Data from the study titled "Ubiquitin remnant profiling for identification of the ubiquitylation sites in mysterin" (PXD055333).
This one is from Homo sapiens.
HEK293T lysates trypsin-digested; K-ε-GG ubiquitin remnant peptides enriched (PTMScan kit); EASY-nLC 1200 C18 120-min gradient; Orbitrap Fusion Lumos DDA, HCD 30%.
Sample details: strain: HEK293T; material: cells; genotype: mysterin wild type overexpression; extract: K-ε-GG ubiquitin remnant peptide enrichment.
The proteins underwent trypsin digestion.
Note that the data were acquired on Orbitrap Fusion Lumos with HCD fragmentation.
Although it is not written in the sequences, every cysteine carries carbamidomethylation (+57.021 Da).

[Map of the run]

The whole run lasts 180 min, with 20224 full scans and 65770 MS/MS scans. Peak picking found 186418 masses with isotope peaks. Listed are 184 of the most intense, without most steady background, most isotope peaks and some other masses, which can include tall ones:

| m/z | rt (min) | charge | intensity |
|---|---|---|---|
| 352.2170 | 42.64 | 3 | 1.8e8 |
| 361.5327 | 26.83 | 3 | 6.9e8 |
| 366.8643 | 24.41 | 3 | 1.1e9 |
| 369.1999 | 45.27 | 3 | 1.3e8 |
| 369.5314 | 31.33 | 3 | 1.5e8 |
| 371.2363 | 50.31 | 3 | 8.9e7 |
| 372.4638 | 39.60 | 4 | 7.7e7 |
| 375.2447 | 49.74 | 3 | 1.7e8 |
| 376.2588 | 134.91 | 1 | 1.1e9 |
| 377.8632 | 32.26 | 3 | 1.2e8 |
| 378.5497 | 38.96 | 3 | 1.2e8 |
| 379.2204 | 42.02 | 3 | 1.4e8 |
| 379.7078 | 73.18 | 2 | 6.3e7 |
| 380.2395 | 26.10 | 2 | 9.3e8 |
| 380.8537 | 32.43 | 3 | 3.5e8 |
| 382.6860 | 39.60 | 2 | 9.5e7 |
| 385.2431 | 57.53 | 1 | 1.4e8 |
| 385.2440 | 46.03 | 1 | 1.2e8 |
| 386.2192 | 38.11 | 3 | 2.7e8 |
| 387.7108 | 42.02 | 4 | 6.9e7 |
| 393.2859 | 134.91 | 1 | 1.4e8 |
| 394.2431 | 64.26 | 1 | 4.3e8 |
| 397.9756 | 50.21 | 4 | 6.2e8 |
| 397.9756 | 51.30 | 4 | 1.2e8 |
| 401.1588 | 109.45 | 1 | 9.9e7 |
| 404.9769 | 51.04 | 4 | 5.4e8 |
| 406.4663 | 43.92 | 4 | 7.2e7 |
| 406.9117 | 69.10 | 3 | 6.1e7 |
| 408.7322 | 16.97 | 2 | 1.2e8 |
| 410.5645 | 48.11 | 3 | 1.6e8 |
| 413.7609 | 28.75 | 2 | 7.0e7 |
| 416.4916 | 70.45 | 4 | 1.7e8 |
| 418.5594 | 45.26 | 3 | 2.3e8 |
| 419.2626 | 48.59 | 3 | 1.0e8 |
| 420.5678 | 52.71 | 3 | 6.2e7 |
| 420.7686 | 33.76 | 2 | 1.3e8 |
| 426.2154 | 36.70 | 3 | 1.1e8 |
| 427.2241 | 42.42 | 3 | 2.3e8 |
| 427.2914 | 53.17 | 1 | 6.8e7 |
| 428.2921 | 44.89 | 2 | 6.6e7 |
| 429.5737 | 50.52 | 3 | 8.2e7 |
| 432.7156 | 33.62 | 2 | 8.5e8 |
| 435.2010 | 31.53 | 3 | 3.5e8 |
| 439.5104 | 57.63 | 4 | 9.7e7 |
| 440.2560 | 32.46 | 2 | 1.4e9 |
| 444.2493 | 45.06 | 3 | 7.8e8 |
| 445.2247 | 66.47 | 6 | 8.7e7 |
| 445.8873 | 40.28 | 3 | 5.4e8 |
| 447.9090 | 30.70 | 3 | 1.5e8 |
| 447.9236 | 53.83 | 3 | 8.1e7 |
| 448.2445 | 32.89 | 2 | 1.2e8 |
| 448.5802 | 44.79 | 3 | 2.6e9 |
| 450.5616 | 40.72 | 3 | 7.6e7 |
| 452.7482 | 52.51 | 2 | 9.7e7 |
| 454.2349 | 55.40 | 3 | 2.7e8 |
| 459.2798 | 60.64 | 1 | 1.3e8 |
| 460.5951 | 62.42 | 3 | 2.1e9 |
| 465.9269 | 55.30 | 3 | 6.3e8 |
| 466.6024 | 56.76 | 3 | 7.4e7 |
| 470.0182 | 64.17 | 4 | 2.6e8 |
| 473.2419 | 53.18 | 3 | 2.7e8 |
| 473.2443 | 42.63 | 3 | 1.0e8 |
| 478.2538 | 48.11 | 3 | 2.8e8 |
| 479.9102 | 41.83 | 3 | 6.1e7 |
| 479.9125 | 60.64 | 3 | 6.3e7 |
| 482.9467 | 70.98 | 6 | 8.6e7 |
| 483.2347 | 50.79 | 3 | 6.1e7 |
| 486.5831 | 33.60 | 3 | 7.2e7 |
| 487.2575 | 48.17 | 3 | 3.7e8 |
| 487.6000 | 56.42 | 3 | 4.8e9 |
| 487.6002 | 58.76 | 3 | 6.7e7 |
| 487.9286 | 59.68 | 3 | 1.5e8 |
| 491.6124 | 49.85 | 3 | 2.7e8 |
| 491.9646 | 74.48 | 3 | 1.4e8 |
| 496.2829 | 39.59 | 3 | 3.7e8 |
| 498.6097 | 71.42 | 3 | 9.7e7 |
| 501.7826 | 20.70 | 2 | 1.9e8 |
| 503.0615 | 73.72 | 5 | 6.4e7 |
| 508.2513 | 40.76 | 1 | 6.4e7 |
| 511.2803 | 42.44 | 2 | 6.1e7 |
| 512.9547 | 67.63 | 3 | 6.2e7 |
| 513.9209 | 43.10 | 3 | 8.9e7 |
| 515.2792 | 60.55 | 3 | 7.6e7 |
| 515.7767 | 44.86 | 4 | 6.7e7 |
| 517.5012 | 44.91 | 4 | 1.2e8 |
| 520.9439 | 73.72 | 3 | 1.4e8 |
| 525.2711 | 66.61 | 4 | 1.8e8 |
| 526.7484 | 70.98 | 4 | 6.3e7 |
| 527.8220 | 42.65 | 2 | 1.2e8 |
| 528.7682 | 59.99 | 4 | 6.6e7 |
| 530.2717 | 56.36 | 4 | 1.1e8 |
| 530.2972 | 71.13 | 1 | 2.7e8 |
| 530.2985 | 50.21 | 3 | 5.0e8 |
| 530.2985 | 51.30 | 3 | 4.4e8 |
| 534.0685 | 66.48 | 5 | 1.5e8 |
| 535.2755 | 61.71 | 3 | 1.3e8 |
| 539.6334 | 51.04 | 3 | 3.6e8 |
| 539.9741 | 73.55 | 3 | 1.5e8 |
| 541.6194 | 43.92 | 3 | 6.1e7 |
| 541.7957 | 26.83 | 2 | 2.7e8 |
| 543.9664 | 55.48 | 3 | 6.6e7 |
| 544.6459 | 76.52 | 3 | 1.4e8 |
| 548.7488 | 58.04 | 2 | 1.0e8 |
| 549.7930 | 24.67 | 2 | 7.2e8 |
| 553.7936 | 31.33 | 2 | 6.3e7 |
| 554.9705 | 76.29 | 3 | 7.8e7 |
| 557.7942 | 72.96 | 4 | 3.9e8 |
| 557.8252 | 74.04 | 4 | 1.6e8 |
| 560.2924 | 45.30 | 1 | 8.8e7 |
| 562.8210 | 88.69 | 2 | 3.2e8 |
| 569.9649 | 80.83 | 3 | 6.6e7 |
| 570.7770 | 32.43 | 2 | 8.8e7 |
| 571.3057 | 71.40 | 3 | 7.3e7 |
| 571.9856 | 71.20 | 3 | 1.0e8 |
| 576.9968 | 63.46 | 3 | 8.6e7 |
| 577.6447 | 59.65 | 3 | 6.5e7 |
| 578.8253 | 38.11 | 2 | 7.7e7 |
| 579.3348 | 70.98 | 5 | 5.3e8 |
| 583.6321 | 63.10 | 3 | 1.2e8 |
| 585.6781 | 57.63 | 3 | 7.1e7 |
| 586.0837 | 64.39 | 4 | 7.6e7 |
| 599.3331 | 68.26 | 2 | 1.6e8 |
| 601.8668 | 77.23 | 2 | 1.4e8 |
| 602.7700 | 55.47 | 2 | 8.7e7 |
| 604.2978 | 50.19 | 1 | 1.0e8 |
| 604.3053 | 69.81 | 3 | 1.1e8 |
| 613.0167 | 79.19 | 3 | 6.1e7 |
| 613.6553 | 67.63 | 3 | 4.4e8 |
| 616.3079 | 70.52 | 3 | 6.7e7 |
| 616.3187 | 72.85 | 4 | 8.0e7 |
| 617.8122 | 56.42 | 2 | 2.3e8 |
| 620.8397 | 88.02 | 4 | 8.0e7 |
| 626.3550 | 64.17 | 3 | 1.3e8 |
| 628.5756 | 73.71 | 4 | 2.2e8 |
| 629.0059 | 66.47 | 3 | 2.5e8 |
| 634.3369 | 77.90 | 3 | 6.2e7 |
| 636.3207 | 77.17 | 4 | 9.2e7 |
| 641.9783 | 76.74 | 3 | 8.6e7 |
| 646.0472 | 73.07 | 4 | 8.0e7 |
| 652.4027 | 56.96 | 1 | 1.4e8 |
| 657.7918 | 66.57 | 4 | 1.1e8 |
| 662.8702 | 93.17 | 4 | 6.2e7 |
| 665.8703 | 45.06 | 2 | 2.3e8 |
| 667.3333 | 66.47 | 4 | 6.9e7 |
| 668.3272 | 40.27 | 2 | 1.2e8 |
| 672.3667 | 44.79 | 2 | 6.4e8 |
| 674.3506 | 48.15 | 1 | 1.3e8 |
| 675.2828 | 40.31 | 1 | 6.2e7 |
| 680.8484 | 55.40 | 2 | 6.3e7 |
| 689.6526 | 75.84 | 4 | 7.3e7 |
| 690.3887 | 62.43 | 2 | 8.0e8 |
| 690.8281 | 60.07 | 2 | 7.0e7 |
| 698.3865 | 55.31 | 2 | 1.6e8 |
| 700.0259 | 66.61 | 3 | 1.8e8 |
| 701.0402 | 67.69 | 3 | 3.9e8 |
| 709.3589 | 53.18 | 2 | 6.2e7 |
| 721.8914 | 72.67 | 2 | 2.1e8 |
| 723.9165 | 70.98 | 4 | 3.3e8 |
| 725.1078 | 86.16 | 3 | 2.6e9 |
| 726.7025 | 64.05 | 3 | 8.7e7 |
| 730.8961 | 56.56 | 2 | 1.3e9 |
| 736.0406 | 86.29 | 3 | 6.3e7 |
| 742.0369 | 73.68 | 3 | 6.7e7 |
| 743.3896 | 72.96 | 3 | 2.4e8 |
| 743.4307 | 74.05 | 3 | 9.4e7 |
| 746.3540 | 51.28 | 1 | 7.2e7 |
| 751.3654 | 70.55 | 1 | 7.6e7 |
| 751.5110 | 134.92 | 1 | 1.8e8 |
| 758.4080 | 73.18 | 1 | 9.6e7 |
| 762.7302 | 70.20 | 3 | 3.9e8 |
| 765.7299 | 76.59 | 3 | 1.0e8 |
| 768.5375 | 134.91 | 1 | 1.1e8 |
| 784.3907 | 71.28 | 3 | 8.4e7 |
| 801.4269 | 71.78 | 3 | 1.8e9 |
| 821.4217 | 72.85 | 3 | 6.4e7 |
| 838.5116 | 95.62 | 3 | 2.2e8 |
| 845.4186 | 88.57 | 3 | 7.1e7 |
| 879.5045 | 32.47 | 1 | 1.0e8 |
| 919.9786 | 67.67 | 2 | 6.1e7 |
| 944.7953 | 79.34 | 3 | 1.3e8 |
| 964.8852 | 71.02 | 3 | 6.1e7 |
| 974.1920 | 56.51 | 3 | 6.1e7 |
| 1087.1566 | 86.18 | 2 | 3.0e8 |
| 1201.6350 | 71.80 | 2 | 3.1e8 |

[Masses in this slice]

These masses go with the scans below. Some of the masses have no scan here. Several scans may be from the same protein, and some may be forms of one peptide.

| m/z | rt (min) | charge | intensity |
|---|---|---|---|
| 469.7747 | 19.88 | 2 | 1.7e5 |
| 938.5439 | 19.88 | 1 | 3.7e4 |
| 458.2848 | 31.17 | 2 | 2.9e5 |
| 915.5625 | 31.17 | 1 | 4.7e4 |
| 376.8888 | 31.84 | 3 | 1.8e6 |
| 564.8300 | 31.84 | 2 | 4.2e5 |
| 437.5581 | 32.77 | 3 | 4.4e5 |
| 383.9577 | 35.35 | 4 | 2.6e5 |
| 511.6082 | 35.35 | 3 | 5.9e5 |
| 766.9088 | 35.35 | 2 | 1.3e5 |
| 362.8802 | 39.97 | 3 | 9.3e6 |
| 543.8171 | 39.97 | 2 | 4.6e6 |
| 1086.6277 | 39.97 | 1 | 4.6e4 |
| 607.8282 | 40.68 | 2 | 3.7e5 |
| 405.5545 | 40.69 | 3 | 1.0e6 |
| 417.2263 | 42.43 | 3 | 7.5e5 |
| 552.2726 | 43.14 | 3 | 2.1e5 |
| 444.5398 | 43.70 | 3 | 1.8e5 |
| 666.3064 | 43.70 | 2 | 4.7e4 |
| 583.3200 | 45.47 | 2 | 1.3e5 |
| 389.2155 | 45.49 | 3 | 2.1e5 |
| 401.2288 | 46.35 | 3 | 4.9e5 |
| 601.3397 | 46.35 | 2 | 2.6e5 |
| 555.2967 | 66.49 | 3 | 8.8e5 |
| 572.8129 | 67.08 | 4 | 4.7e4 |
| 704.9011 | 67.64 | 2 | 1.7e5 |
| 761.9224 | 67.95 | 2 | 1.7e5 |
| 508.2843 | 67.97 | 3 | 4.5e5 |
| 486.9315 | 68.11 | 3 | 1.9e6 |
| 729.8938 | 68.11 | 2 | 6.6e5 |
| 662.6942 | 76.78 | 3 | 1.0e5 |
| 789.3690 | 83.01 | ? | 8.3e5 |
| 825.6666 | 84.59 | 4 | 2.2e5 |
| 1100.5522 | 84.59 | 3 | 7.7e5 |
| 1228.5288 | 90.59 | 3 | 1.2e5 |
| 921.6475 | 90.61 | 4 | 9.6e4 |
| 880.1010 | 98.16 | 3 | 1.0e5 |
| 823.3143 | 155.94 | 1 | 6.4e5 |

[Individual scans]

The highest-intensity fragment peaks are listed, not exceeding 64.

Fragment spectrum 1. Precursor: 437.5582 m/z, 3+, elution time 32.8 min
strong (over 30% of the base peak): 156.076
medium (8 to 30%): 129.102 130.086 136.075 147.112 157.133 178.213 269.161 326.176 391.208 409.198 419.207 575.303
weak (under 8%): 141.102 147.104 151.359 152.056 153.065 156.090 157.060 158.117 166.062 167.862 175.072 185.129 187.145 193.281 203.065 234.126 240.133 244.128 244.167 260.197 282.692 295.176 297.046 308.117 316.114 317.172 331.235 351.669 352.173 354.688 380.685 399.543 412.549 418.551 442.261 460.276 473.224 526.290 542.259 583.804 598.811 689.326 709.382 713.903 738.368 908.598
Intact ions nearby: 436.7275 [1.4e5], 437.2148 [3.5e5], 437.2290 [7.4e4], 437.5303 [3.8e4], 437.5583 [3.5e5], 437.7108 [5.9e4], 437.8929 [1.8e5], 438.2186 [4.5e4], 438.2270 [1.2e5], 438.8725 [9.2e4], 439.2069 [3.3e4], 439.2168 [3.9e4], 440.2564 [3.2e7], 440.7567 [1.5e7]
What each peak is: y1-H2O 129.102 | y1-NH3 130.086 | imm Y 136.075 | y1 147.112 | a2 175.072 | b2 203.065 | y2 260.197 | internal-DEA 316.114 | y3 331.235 | y4-H2O 442.261 | y4 460.276 | y5 575.303 | y6 738.368
Putative peptide: SDKK(gg)YDEAIK (60%); SDK(gg)KYDEAIK (40%)
Positional isomers that this scan does not fully resolve.
From: N-alpha-acetyltransferase 15, NatA auxiliary subunit (NAA15, Q9BXJ9) (or a close relative)

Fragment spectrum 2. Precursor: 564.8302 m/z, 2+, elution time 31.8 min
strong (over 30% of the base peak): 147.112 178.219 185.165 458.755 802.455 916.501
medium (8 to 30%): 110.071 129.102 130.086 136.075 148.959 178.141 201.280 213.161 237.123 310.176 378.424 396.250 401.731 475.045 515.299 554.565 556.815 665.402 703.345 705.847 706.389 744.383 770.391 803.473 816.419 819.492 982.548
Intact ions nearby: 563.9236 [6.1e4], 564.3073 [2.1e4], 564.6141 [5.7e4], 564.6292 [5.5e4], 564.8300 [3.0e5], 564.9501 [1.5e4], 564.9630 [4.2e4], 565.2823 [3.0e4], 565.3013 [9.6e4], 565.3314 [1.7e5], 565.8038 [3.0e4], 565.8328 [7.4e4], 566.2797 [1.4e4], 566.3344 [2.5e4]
What each peak is: imm H 110.071 | y1-H2O 129.102 | y1-NH3 130.086 | imm Y 136.075 | y1 147.112 | a2 185.165 | b2 213.161 | y2 310.176 | y5++ 401.731 | y6++ 458.755 | y7++ 515.299 | y4 665.402 | b5 706.389 | y5 802.455 | b6 819.492 | y6 916.501 | b7 982.548
Putative peptide: VINHK(gg)LYK (99%)
From: Trifunctional purine biosynthetic protein adenosine-3 (GART, P22102)

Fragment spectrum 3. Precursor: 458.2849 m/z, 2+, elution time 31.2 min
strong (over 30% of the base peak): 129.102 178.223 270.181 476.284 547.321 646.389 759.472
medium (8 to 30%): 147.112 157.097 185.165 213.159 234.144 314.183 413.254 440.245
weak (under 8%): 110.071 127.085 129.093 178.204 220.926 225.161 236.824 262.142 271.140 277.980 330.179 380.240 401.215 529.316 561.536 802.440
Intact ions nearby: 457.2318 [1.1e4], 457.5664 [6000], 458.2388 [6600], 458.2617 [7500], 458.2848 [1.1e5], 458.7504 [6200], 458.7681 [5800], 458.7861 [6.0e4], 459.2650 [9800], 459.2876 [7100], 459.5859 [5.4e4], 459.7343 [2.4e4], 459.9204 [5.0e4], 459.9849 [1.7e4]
What each peak is: a2 129.102 | y1 147.112 | b2 157.097 | internal-VI-CO 185.165 | internal-VI 213.159 | y2 234.144 | b3 270.181 | internal-AK(gg) 314.183 | internal-K(gg)S 330.179 | y6++ 380.240 | internal-AK(gg)S 401.215 | internal-VAK(gg) 413.254 | y3 476.284 | y4 547.321 | y5 646.389 | y6 759.472
Putative peptide: GVIVAK(gg)SK (99%)
From: Trifunctional purine biosynthetic protein adenosine-3 (GART, P22102)

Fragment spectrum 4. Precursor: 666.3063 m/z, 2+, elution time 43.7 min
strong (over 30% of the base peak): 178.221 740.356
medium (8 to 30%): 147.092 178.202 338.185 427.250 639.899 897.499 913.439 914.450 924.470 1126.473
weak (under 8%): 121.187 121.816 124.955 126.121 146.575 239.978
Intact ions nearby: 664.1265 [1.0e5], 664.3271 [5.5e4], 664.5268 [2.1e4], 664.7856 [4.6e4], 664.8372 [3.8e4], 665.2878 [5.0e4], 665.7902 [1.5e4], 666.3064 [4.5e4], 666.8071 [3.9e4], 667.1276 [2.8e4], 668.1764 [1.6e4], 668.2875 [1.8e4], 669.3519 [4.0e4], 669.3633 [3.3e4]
What each peak is: y2 338.185 | y4 740.356 | y6 924.470
Putative peptide: YDEAIK(gg)CYR (90%)
From: N-alpha-acetyltransferase 15, NatA auxiliary subunit (NAA15, Q9BXJ9) (or a close relative)

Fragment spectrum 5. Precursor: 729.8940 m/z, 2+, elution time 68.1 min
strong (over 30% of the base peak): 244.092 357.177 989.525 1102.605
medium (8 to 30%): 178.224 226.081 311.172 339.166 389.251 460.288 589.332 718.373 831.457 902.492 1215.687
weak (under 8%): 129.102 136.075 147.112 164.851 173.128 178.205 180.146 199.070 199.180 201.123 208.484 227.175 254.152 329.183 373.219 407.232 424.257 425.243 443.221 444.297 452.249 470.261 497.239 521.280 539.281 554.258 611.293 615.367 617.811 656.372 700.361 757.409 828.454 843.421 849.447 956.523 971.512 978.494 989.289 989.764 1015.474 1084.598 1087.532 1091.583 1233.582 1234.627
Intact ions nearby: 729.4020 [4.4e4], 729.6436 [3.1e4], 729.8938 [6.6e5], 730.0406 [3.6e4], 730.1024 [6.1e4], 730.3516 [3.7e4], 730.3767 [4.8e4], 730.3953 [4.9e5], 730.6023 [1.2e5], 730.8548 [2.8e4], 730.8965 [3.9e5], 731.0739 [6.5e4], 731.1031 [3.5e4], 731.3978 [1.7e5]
What each peak is: y1-H2O 129.102 | y1 147.112 | internal-IS-CO 173.128 | internal-LI-CO 199.180 | internal-IS 201.123 | b2-H2O 226.081 | internal-LI 227.175 | b2 244.092 | a3 329.183 | b3-H2O 339.166 | b3 357.177 | y2 389.251 | b4-H2O 452.249 | y3 460.288 | b4 470.261 | b5-H2O 539.281 | y4 589.332 | y11-H2O++ 656.372 | y5-H2O 700.361 | y5 718.373 | y6 831.457 | y7 902.492 | y8-H2O 971.512 | y8 989.525 | y9-H2O 1084.598 | y9 1102.605 | y10 1215.687
Putative peptide: ENLISALEEAK(gg)K (99%)
From: Trifunctional purine biosynthetic protein adenosine-3 (GART, P22102)

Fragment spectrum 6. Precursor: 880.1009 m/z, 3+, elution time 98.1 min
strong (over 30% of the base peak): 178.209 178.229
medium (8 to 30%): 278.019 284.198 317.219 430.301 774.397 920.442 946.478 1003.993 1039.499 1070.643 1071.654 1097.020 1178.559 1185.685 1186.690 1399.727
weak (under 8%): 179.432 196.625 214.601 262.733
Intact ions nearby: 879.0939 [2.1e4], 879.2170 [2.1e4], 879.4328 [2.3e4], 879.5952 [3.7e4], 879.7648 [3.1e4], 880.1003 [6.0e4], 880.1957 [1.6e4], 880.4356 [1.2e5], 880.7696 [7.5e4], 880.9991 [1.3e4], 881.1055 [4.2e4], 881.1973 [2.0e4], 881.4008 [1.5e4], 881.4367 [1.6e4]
What each peak is: b3 284.198 | y3 317.219 | y4 430.301 | y9 1070.643 | y9 13C 1071.654 | y10 1185.685 | y10 13C 1186.690
Putative peptide: LGIYDADGDGDFDVDDAK(gg)VLLGLK (60%)
From: Aspartyl/asparaginyl beta-hydroxylase (ASPH, Q12797), if the peptide is right

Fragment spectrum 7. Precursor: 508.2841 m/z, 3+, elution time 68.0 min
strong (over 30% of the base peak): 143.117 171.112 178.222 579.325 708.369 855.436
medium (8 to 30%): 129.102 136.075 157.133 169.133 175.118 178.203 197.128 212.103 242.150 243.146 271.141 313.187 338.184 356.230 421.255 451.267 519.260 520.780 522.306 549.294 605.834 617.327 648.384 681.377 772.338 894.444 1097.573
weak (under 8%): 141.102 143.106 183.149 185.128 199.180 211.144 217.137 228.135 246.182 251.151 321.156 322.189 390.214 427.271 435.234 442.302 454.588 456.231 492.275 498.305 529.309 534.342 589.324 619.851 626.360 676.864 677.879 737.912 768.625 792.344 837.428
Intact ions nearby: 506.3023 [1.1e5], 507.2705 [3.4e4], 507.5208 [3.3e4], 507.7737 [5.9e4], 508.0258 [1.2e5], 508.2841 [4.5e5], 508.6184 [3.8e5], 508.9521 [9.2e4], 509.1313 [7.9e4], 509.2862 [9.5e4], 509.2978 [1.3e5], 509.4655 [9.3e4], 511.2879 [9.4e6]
What each peak is: imm Y 136.075 | a2 143.117 | internal-LA-CO 157.133 | b2 171.112 | y1 175.118 | internal-LA 185.128 | b3 242.150 | b4 313.187 | y2-NH3 321.156 | y2 338.184 | internal-IK(gg) 356.230 | internal-K(gg)F 390.214 | y3 451.267 | b9-H2O++ 492.275 | internal-AAIK(gg) 498.305 | internal-K(gg)FE 519.260 | y4 522.306 | y8++ 549.294 | y5 579.325 | y9++ 605.834 | y11++ 676.864 | y6 708.369 | y7-H2O 837.428 | y7 855.436 | y8 1097.573
Putative peptide: GLAAIK(gg)FEGAIYR (99%)
From: Trifunctional purine biosynthetic protein adenosine-3 (GART, P22102)

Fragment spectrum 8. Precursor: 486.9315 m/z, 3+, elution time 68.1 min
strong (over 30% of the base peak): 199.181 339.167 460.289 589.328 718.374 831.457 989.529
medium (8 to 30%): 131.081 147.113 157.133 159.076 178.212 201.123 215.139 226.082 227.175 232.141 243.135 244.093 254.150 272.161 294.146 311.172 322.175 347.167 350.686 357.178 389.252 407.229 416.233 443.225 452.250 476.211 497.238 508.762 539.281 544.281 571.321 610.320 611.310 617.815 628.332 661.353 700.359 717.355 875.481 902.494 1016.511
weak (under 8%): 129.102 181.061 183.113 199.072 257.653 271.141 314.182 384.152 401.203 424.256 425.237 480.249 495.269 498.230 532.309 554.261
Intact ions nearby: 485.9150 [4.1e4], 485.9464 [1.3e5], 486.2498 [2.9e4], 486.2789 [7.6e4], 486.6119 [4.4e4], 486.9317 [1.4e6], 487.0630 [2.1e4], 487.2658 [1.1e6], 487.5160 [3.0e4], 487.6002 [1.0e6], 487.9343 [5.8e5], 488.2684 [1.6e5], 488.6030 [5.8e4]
The same neutral mass as scan 5, at another charge and at about the same time. The peaks in common include scan 5's y1, y2, y3, y4, y5, y6, y7 and y8.
What each peak is: y1-H2O 129.102 | internal-SA-CO 131.081 | y1 147.113 | internal-SA 159.076 | internal-IS-H2O 183.113 | internal-LI-CO 199.181 | internal-IS 201.123 | internal-LE-CO 215.139 | b2-H2O 226.082 | internal-LI 227.175 | internal-LE 243.135 | b2 244.093 | internal-ISA-H2O 254.150 | internal-ISA 272.161 | internal-AK(gg) 314.182 | b3-H2O 339.167 | y5-H2O++ 350.686 | b3 357.178 | y2 389.252 | internal-SALE 401.203 | y6-H2O++ 407.229 | y6++ 416.233 | internal-EAK(gg) 443.225 | b4-H2O 452.250 | y3 460.289 | y8++ 495.269 | b5-H2O 539.281 | y4-H2O 571.321 | y4 589.328 | b6-H2O 610.320 | b6-NH3 611.310 | b6 628.332 | y5-H2O 700.359 | y5 718.374 | y6 831.457 | y7 902.494 | y8 989.529
Putative peptide: ENLISALEEAK(gg)K (98%)
From: Trifunctional purine biosynthetic protein adenosine-3 (GART, P22102)

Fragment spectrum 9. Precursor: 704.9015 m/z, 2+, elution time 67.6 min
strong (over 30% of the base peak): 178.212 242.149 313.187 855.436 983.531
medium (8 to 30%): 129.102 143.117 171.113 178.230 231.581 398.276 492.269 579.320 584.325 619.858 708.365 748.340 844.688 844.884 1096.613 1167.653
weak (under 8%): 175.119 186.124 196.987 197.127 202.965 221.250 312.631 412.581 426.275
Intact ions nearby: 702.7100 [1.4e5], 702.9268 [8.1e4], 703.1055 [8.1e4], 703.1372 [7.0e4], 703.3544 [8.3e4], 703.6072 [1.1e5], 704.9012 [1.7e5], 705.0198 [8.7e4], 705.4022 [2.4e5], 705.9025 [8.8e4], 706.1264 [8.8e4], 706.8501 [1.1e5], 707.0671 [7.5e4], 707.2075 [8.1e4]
Against scan 7, the neutral mass is about 114.04 Da lighter. Shared peaks include scan 7's b2, b3, b4, y1, y5, y6 and y7. Shifted by that mass, divided by the ion's charge: scan 7's y8 to 983.531, y8++ to 492.269.
What each peak is: a2 143.117 | b2 171.113 | y1 175.119 | b3 242.149 | b4 313.187 | a5 398.276 | b5 426.275 | y8++ 492.269 | y5 579.320 | y10++ 584.325 | y6 708.365 | y7 855.436 | y8 983.531 | y9 1096.613 | y10 1167.653
Putative peptide: GLAAIKFEGAIYR (99%)
From: Trifunctional purine biosynthetic protein adenosine-3 (GART, P22102)

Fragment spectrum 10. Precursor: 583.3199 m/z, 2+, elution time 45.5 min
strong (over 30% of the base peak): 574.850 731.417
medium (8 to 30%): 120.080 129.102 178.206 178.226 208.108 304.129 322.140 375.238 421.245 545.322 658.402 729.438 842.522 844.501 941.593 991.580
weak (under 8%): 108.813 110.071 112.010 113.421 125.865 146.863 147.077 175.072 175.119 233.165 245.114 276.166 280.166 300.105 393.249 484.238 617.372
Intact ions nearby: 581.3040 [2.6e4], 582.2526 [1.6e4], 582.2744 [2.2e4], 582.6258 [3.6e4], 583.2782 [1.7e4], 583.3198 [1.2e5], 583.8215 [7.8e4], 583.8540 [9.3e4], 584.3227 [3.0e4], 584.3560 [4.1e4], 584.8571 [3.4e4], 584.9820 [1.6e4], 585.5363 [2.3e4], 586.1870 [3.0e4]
What each peak is: imm F 120.080 | a2 147.077 | b2 175.072 | y1 175.119 | y2 276.166 | b3-H2O 304.129 | b3 322.140 | y3 375.238 | y4 617.372 | y5 731.417 | y6 844.501
Putative peptide: SSFINK(gg)VTR (99%)
From: GTP-binding protein 4 (GTPBP4, Q9BZE4)

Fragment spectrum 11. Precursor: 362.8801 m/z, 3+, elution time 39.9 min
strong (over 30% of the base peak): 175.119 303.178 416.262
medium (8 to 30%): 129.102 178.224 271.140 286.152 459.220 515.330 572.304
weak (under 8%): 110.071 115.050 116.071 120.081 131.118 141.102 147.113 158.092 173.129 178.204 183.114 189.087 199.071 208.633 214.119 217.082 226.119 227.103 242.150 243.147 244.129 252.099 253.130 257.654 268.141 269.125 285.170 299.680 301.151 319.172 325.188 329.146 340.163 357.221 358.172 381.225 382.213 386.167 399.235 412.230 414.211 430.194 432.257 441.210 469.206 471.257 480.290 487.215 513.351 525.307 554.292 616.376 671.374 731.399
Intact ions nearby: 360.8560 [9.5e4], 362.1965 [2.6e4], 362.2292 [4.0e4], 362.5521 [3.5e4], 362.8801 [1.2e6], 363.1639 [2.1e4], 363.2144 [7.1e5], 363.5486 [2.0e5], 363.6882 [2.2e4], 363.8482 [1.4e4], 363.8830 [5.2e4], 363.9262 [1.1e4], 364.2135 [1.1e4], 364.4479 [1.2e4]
What each peak is: y1-NH3 158.092 | y1 175.119 | internal-DT-CO 189.087 | internal-DT-H2O 199.071 | y3++ 208.633 | internal-DT 217.082 | internal-LQ 242.150 | y2-H2O 285.170 | y2-NH3 286.152 | y2 303.178 | y7+++ 325.188 | internal-K(gg)D 358.172 | y3-NH3 399.235 | y3 416.262 | internal-K(gg)DT-H2O 441.210 | internal-K(gg)DT 459.220 | b3 471.257 | y4 515.330 | b4-H2O 554.292 | b4 572.304 | y5 616.376 | b5 671.374 | y6 731.399
Putative peptide: IK(gg)DTVLQR (98%)
From: Trifunctional purine biosynthetic protein adenosine-3 (GART, P22102)

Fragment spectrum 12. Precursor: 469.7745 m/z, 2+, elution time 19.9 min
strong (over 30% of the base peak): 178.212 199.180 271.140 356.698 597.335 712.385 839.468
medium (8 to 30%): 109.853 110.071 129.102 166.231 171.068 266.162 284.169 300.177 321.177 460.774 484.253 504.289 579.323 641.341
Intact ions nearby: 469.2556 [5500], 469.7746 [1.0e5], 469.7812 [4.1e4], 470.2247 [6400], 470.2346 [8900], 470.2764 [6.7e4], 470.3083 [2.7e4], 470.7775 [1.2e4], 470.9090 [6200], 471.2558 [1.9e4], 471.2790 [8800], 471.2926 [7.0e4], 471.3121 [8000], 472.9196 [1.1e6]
What each peak is: imm H 110.071 | y1-H2O 129.102 | y2-H2O 266.162 | y2 284.169 | p-H2O++ 460.774 | y4 484.253 | y5-H2O 579.323 | y5 597.335 | y6 839.468
Putative peptide: VK(gg)LAEHK (99%)
From: Trifunctional purine biosynthetic protein adenosine-3 (GART, P22102)

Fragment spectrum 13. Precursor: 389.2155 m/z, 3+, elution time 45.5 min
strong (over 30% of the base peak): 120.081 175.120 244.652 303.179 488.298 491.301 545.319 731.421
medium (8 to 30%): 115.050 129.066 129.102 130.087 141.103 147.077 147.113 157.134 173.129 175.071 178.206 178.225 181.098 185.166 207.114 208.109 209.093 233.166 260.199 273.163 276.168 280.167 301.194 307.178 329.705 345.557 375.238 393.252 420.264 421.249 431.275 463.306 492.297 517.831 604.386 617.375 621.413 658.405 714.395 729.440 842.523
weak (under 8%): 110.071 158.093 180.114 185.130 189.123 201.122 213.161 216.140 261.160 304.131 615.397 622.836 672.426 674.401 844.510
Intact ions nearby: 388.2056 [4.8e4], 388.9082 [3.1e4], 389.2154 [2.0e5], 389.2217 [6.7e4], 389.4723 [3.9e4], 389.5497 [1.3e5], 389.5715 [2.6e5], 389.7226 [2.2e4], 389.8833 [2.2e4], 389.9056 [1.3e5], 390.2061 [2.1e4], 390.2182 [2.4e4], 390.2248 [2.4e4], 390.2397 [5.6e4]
The same neutral mass as scan 10, at another charge and at about the same time. Recurring here: that scan's b2, y1, y2, y3, y4, y5 and y6.
What each peak is: imm F 120.081 | a2 147.077 | y1-NH3 158.093 | b2 175.071 | y1 175.120 | y2 276.168 | b3-H2O 304.131 | y3 375.238 | y4 617.375 | y5-NH3 714.395 | y5 731.421 | y6 844.510
Putative peptide: SSFINK(gg)VTR (99%)
From: GTP-binding protein 4 (GTPBP4, Q9BZE4)

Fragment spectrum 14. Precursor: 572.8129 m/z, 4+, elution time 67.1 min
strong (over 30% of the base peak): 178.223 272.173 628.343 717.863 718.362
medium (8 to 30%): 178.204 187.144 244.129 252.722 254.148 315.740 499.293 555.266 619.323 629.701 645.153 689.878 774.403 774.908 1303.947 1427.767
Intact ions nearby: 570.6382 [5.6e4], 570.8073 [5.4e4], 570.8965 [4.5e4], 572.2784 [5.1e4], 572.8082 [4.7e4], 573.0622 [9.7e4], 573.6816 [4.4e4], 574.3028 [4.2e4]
What each peak is: y2 272.173 | y4 499.293 | y5 628.343 | b14++ 717.863 | b14++ 13C 718.362 | b15++ 774.403 | b15++ 13C 774.908
Putative peptide: SGHVK(gg)AFAHITGGGLLENIPR (90%)
From: Trifunctional purine biosynthetic protein adenosine-3 (GART, P22102)

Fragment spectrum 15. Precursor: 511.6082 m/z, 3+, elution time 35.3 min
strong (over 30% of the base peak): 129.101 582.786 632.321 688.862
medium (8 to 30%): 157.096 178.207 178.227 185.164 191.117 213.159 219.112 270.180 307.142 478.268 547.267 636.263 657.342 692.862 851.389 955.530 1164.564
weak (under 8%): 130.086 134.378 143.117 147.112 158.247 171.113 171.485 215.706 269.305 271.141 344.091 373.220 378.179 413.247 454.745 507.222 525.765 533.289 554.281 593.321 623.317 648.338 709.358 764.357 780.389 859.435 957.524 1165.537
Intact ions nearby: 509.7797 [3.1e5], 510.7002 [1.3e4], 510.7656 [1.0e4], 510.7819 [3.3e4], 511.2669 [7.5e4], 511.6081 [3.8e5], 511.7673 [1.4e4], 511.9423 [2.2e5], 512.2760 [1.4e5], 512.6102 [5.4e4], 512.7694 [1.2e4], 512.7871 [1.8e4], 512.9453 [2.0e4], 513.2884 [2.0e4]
Against scan 3, this peptide measures about 617.25 Da heavier. Recurring here: scan 3's b2, b3 and y1. Moved by the same mass, divided by the ion's charge: that scan's y2 to 851.389 (y7 here), y4 to 1164.564 (y9 here), y6++ to 688.862 (y11++ here).
What each peak is: a2 129.101 | y1-NH3 130.086 | internal-VA-CO 143.117 | y1 147.112 | b2 157.096 | internal-VA 171.113 | internal-VI-CO 185.164 | internal-VI 213.159 | b3 270.180 | y2 307.142 | y3 378.179 | internal-VAK(gg) 413.247 | y4 507.222 | y8++ 547.267 | y9++ 582.786 | y10-H2O++ 623.317 | y10++ 632.321 | y5 636.263 | y11++ 688.862 | y6 764.357 | y7 851.389 | y9 1164.564
Putative peptide: GVIVAK(gg)SKEEACK (99%)
From: Trifunctional purine biosynthetic protein adenosine-3 (GART, P22102)

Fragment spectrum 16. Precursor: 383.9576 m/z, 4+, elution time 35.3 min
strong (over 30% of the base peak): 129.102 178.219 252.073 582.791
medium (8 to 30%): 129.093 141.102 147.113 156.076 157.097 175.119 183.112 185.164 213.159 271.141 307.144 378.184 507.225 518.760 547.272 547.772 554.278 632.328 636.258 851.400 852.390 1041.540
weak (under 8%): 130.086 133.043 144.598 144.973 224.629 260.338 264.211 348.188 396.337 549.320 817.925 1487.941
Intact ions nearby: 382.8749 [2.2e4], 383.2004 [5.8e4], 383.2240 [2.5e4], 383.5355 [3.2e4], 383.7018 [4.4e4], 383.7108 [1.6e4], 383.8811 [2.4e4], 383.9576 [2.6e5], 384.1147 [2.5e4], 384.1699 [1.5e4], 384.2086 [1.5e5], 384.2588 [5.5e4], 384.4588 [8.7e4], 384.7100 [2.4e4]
The same neutral mass as scan 15, at another charge and at about the same time. Shared peaks include scan 15's y2, y3, y4, y5, y7, y8++, y9++ and y10++.
What each peak is: a2 129.102 | y1-NH3 130.086 | imm C(cam) 133.043 | y1 147.113 | b2 157.097 | internal-VI-CO 185.164 | internal-VI 213.159 | y2 307.144 | y3 378.184 | y4 507.225 | y8++ 547.272 | y8++ 13C 547.772 | y9++ 582.791 | y10++ 632.328 | y5 636.258 | y7 851.400
Putative peptide: GVIVAK(gg)SKEEACK (95%); GVIVAKSK(gg)EEACK (5%)
Positional isomers that this scan does not fully resolve.
From: Trifunctional purine biosynthetic protein adenosine-3 (GART, P22102)

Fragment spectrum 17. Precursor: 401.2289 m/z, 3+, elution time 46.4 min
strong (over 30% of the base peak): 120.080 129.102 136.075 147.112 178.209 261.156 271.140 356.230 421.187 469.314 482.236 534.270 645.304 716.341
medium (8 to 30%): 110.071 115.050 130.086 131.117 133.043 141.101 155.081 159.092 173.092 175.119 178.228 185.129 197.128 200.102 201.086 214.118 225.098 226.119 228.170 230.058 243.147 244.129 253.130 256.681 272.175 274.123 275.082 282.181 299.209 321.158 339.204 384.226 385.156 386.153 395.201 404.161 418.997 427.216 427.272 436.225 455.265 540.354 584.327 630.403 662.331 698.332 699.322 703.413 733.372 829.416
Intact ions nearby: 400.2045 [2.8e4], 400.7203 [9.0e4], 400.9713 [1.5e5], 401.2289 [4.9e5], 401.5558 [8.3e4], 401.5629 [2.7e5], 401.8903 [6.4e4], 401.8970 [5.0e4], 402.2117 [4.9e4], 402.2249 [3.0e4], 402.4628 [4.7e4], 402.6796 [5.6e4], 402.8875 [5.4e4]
What each peak is: y1-H2O 129.102 | y1-NH3 130.086 | imm C(cam) 133.043 | y1 147.112 | y2-H2O 243.147 | y2-NH3 244.129 | y2 261.156 | b2-NH3 339.204 | b2 356.230 | y3-NH3 404.161 | y3 421.187 | b3 469.314 | y4 534.270 | b4 540.354 | y5-NH3 645.304 | y5 662.331 | y6-NH3 716.341 | y6 733.372 | y7-NH3 829.416
Putative peptide: LK(gg)IAQLCNK (99%)
From: Trifunctional purine biosynthetic protein adenosine-3 (GART, P22102)

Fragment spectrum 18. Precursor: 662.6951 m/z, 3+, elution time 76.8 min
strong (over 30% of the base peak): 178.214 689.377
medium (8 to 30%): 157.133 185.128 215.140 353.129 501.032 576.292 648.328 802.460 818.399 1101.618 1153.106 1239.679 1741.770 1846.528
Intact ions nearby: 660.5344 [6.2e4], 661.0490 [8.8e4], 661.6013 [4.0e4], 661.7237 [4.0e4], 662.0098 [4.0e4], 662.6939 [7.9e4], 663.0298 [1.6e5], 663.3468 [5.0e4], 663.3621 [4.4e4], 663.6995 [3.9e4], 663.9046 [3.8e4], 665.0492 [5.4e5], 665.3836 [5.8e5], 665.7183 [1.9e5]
What each peak is: a2 157.133 | b2 185.128 | y4 576.292 | y5 689.377 | y6 802.460
Putative peptide: LAVEETK(gg)GELLLQLCR (90%)
From: N-alpha-acetyltransferase 15, NatA auxiliary subunit (NAA15, Q9BXJ9)

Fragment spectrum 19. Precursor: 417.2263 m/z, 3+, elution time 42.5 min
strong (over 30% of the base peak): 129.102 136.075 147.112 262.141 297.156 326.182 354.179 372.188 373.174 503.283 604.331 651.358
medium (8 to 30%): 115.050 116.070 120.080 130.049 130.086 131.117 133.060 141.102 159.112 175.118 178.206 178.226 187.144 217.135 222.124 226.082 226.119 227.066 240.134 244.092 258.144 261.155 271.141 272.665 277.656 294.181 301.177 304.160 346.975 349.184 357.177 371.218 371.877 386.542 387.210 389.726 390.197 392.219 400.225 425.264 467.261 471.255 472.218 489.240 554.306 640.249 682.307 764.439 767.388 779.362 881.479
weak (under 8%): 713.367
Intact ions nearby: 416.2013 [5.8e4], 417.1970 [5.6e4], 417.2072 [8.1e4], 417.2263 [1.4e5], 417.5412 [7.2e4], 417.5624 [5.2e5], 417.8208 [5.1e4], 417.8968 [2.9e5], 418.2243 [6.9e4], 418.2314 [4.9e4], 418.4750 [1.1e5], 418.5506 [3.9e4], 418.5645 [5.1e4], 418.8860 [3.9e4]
What each peak is: y1 175.118 | b2-H2O 226.082 | b2-NH3 227.066 | b2 244.092 | y4++ 277.656 | y2 304.160 | y5++ 326.182 | y3-NH3 400.225 | y4 554.306 | y5 651.358 | y6 764.439
Putative peptide: DQK(gg)LPHLER (99%)
From: Trifunctional purine biosynthetic protein adenosine-3 (GART, P22102)

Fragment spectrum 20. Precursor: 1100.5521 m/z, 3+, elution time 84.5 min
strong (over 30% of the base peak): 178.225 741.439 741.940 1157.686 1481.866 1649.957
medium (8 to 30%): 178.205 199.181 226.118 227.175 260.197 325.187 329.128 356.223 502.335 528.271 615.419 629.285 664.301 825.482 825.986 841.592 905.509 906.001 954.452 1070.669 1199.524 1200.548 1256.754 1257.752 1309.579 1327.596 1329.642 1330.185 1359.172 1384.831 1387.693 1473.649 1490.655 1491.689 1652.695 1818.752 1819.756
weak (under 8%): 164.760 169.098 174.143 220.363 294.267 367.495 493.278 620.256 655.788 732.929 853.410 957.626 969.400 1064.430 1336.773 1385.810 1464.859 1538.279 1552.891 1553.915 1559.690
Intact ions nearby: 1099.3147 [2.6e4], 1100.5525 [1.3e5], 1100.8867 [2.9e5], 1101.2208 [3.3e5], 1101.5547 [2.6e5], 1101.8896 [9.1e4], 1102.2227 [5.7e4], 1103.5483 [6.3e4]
What each peak is: internal-PA 169.098 | a2 199.181 | internal-PQ 226.118 | b2 227.175 | y2 260.197 | internal-PQV 325.187 | internal-CPA 329.128 | b3 356.223 | internal-PAPQV 493.278 | y3 502.335 | b5 528.271 | y4 615.419 | y12-NH3++ 732.929 | y12++ 741.439 | y12++ 13C 741.940 | y14++ 825.482 | y14++ 13C 825.986 | y6 841.592 | b9 853.410 | y15++ 905.509 | b10 954.452 | y8 1070.669 | y9 1157.686 | b13 1199.524 | y10 1256.754 | y10 13C 1257.752 | b15-H2O 1309.579 | b15 1327.596 | y11 1384.831 | y12-NH3 1464.859 | b16-NH3 1473.649 | y12 1481.866 | b16 1490.655 | y13 1552.891 | y14 1649.957 | b19 1818.752 | b19 13C 1819.756
Putative peptide: LLEGDGGPNTGGMGAYCPAPQVSNDLLLK(gg)IK (99%)
From: Trifunctional purine biosynthetic protein adenosine-3 (GART, P22102)

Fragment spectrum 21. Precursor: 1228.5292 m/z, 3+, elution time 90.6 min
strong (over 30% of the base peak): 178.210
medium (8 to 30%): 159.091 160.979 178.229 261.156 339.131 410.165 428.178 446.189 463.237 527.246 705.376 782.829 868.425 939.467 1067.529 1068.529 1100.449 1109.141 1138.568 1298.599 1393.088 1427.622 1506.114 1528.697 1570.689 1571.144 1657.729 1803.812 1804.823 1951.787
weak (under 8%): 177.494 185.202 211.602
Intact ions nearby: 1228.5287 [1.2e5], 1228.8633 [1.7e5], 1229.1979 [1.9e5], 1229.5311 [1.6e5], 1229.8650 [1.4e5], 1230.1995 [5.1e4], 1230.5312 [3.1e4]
What each peak is: imm W 159.091 | y2 261.156 | b5-H2O 428.178 | b5 446.189 | y4 463.237 | b6-H2O 527.246 | y5 705.376 | y6 868.425 | y7 939.467 | y8 1067.529 | y8 13C 1068.529 | y9 1138.568 | y10 1298.599 | y11 1427.622 | y12 1528.697 | y14 1803.812 | y14 13C 1804.823
Putative peptide: EGTSAVENLNEMQCMWFQTECAQAYK(gg)AMNK (90%)
From: N-alpha-acetyltransferase 15, NatA auxiliary subunit (NAA15, Q9BXJ9)

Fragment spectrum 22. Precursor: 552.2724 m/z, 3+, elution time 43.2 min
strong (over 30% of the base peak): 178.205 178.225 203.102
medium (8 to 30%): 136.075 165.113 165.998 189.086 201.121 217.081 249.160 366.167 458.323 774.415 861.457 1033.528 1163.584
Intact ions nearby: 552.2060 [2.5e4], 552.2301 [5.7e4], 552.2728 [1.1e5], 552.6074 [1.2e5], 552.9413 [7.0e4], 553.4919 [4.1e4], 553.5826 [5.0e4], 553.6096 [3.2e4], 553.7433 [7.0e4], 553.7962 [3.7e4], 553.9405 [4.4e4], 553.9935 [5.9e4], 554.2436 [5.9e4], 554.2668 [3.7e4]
What each peak is: imm Y 136.075 | a2 189.086 | b2 217.081 | y6 774.415 | y7 861.457 | y9 1033.528
Putative peptide: SEYIETASGNK(gg)VSR (90%)
From: Isoform 3 of Dynactin subunit 5 (DCTN5, Q9BTE1-3) (or a close relative)

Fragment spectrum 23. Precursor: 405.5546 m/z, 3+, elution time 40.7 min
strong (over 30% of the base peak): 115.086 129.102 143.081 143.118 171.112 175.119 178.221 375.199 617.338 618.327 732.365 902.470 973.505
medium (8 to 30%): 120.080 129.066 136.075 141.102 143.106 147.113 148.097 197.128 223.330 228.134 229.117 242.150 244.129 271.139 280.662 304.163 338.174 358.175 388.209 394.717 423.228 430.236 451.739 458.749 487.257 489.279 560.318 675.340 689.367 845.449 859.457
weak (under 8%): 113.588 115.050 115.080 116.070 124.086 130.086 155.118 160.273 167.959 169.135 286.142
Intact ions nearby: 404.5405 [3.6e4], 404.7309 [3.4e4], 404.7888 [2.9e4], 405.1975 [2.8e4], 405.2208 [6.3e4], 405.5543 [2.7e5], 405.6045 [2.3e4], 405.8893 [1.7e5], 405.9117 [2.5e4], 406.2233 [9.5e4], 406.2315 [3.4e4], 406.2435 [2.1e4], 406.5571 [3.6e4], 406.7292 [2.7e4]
What each peak is: a2 115.086 | internal-AG 129.066 | b2 143.081 | internal-AV-CO 143.118 | internal-AV 171.112 | y1 175.119 | internal-VAG 228.134 | internal-LD 229.117 | b3 242.150 | internal-GLD 286.142 | y2 304.163 | y3-NH3 358.175 | y3 375.199 | y6++ 423.228 | y7++ 451.739 | y8++ 487.257 | y4 617.338 | y5 732.365 | y6 845.449 | y7 902.470 | y8 973.505
Putative peptide: AAVAGLDK(gg)AER (99%)
From: Trifunctional purine biosynthetic protein adenosine-3 (GART, P22102)

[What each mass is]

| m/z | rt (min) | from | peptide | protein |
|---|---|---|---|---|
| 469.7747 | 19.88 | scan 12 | VK(gg)LAEHK | GART |
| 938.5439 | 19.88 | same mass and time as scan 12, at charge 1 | VK(gg)LAEHK | GART |
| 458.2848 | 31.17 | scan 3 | GVIVAK(gg)SK | GART |
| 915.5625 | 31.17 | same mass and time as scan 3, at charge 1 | GVIVAK(gg)SK | GART |
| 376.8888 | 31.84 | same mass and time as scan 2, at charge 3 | VINHK(gg)LYK | GART |
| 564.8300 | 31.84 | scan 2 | VINHK(gg)LYK | GART |
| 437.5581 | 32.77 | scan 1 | SDKK(gg)YDEAIK (site uncertain) | NAA15 (or a close relative) |
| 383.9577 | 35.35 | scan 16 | GVIVAK(gg)SKEEACK (site uncertain) | GART |
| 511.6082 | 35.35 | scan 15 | GVIVAK(gg)SKEEACK | GART |
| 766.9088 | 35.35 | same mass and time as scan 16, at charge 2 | GVIVAK(gg)SKEEACK (site uncertain) | GART |
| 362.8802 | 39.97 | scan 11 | IK(gg)DTVLQR | GART |
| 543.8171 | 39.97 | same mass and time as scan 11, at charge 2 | IK(gg)DTVLQR | GART |
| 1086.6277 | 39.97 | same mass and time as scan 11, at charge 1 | IK(gg)DTVLQR | GART |
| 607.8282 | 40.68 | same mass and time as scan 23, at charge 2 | AAVAGLDK(gg)AER | GART |
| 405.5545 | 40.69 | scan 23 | AAVAGLDK(gg)AER | GART |
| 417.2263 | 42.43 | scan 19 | DQK(gg)LPHLER | GART |
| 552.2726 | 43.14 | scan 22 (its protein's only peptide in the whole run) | SEYIETASGNK(gg)VSR | DCTN5 (or a close relative) (rests on one peptide) |
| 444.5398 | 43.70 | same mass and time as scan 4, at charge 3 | YDEAIK(gg)CYR | NAA15 (or a close relative) |
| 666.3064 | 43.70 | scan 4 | YDEAIK(gg)CYR | NAA15 (or a close relative) |
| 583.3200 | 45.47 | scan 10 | SSFINK(gg)VTR | GTPBP4 |
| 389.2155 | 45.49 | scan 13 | SSFINK(gg)VTR | GTPBP4 |
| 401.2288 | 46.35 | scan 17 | LK(gg)IAQLCNK | GART |
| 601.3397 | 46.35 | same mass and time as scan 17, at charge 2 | LK(gg)IAQLCNK | GART |
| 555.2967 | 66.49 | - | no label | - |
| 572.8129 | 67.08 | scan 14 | SGHVK(gg)AFAHITGGGLLENIPR | GART |
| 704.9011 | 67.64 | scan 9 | GLAAIKFEGAIYR | GART |
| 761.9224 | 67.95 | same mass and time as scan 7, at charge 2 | GLAAIK(gg)FEGAIYR | GART |
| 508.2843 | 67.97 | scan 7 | GLAAIK(gg)FEGAIYR | GART |
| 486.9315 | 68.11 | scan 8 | ENLISALEEAK(gg)K | GART |
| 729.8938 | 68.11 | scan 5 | ENLISALEEAK(gg)K | GART |
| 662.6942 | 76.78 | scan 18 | LAVEETK(gg)GELLLQLCR | NAA15 |
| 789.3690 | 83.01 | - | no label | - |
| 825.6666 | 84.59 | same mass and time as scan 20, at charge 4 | LLEGDGGPNTGGMGAYCPAPQVSNDLLLK(gg)IK | GART |
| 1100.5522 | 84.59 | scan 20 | LLEGDGGPNTGGMGAYCPAPQVSNDLLLK(gg)IK | GART |
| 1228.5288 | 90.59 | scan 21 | EGTSAVENLNEMQCMWFQTECAQAYK(gg)AMNK | NAA15 |
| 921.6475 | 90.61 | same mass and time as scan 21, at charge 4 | EGTSAVENLNEMQCMWFQTECAQAYK(gg)AMNK | NAA15 |
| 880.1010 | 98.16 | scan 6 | LGIYDADGDGDFDVDDAK(gg)VLLGLK (uncertain) | ASPH, if the peptide is right |
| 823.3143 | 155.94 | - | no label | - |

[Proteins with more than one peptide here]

- Scans 1, 4, 18 and 21: 4 peptides of N-alpha-acetyltransferase 15, NatA auxiliary subunit (NAA15, Q9BXJ9). These scans cover residues 92-104, 224-239 and 471-500 of its 866 residues. 2 of the peptides could also come from a close relative.
- Scans 2, 3, 5, 7, 8, 9, 11, 12, 14, 15, 16, 17, 19, 20 and 23: 12 peptides of Trifunctional purine biosynthetic protein adenosine-3 (GART, P22102). These scans cover residues 157-169, 221-257, 394-418, 500-508, 596-604, 672-692, 845-855, 862-869 and 976-982 of its 1010 residues.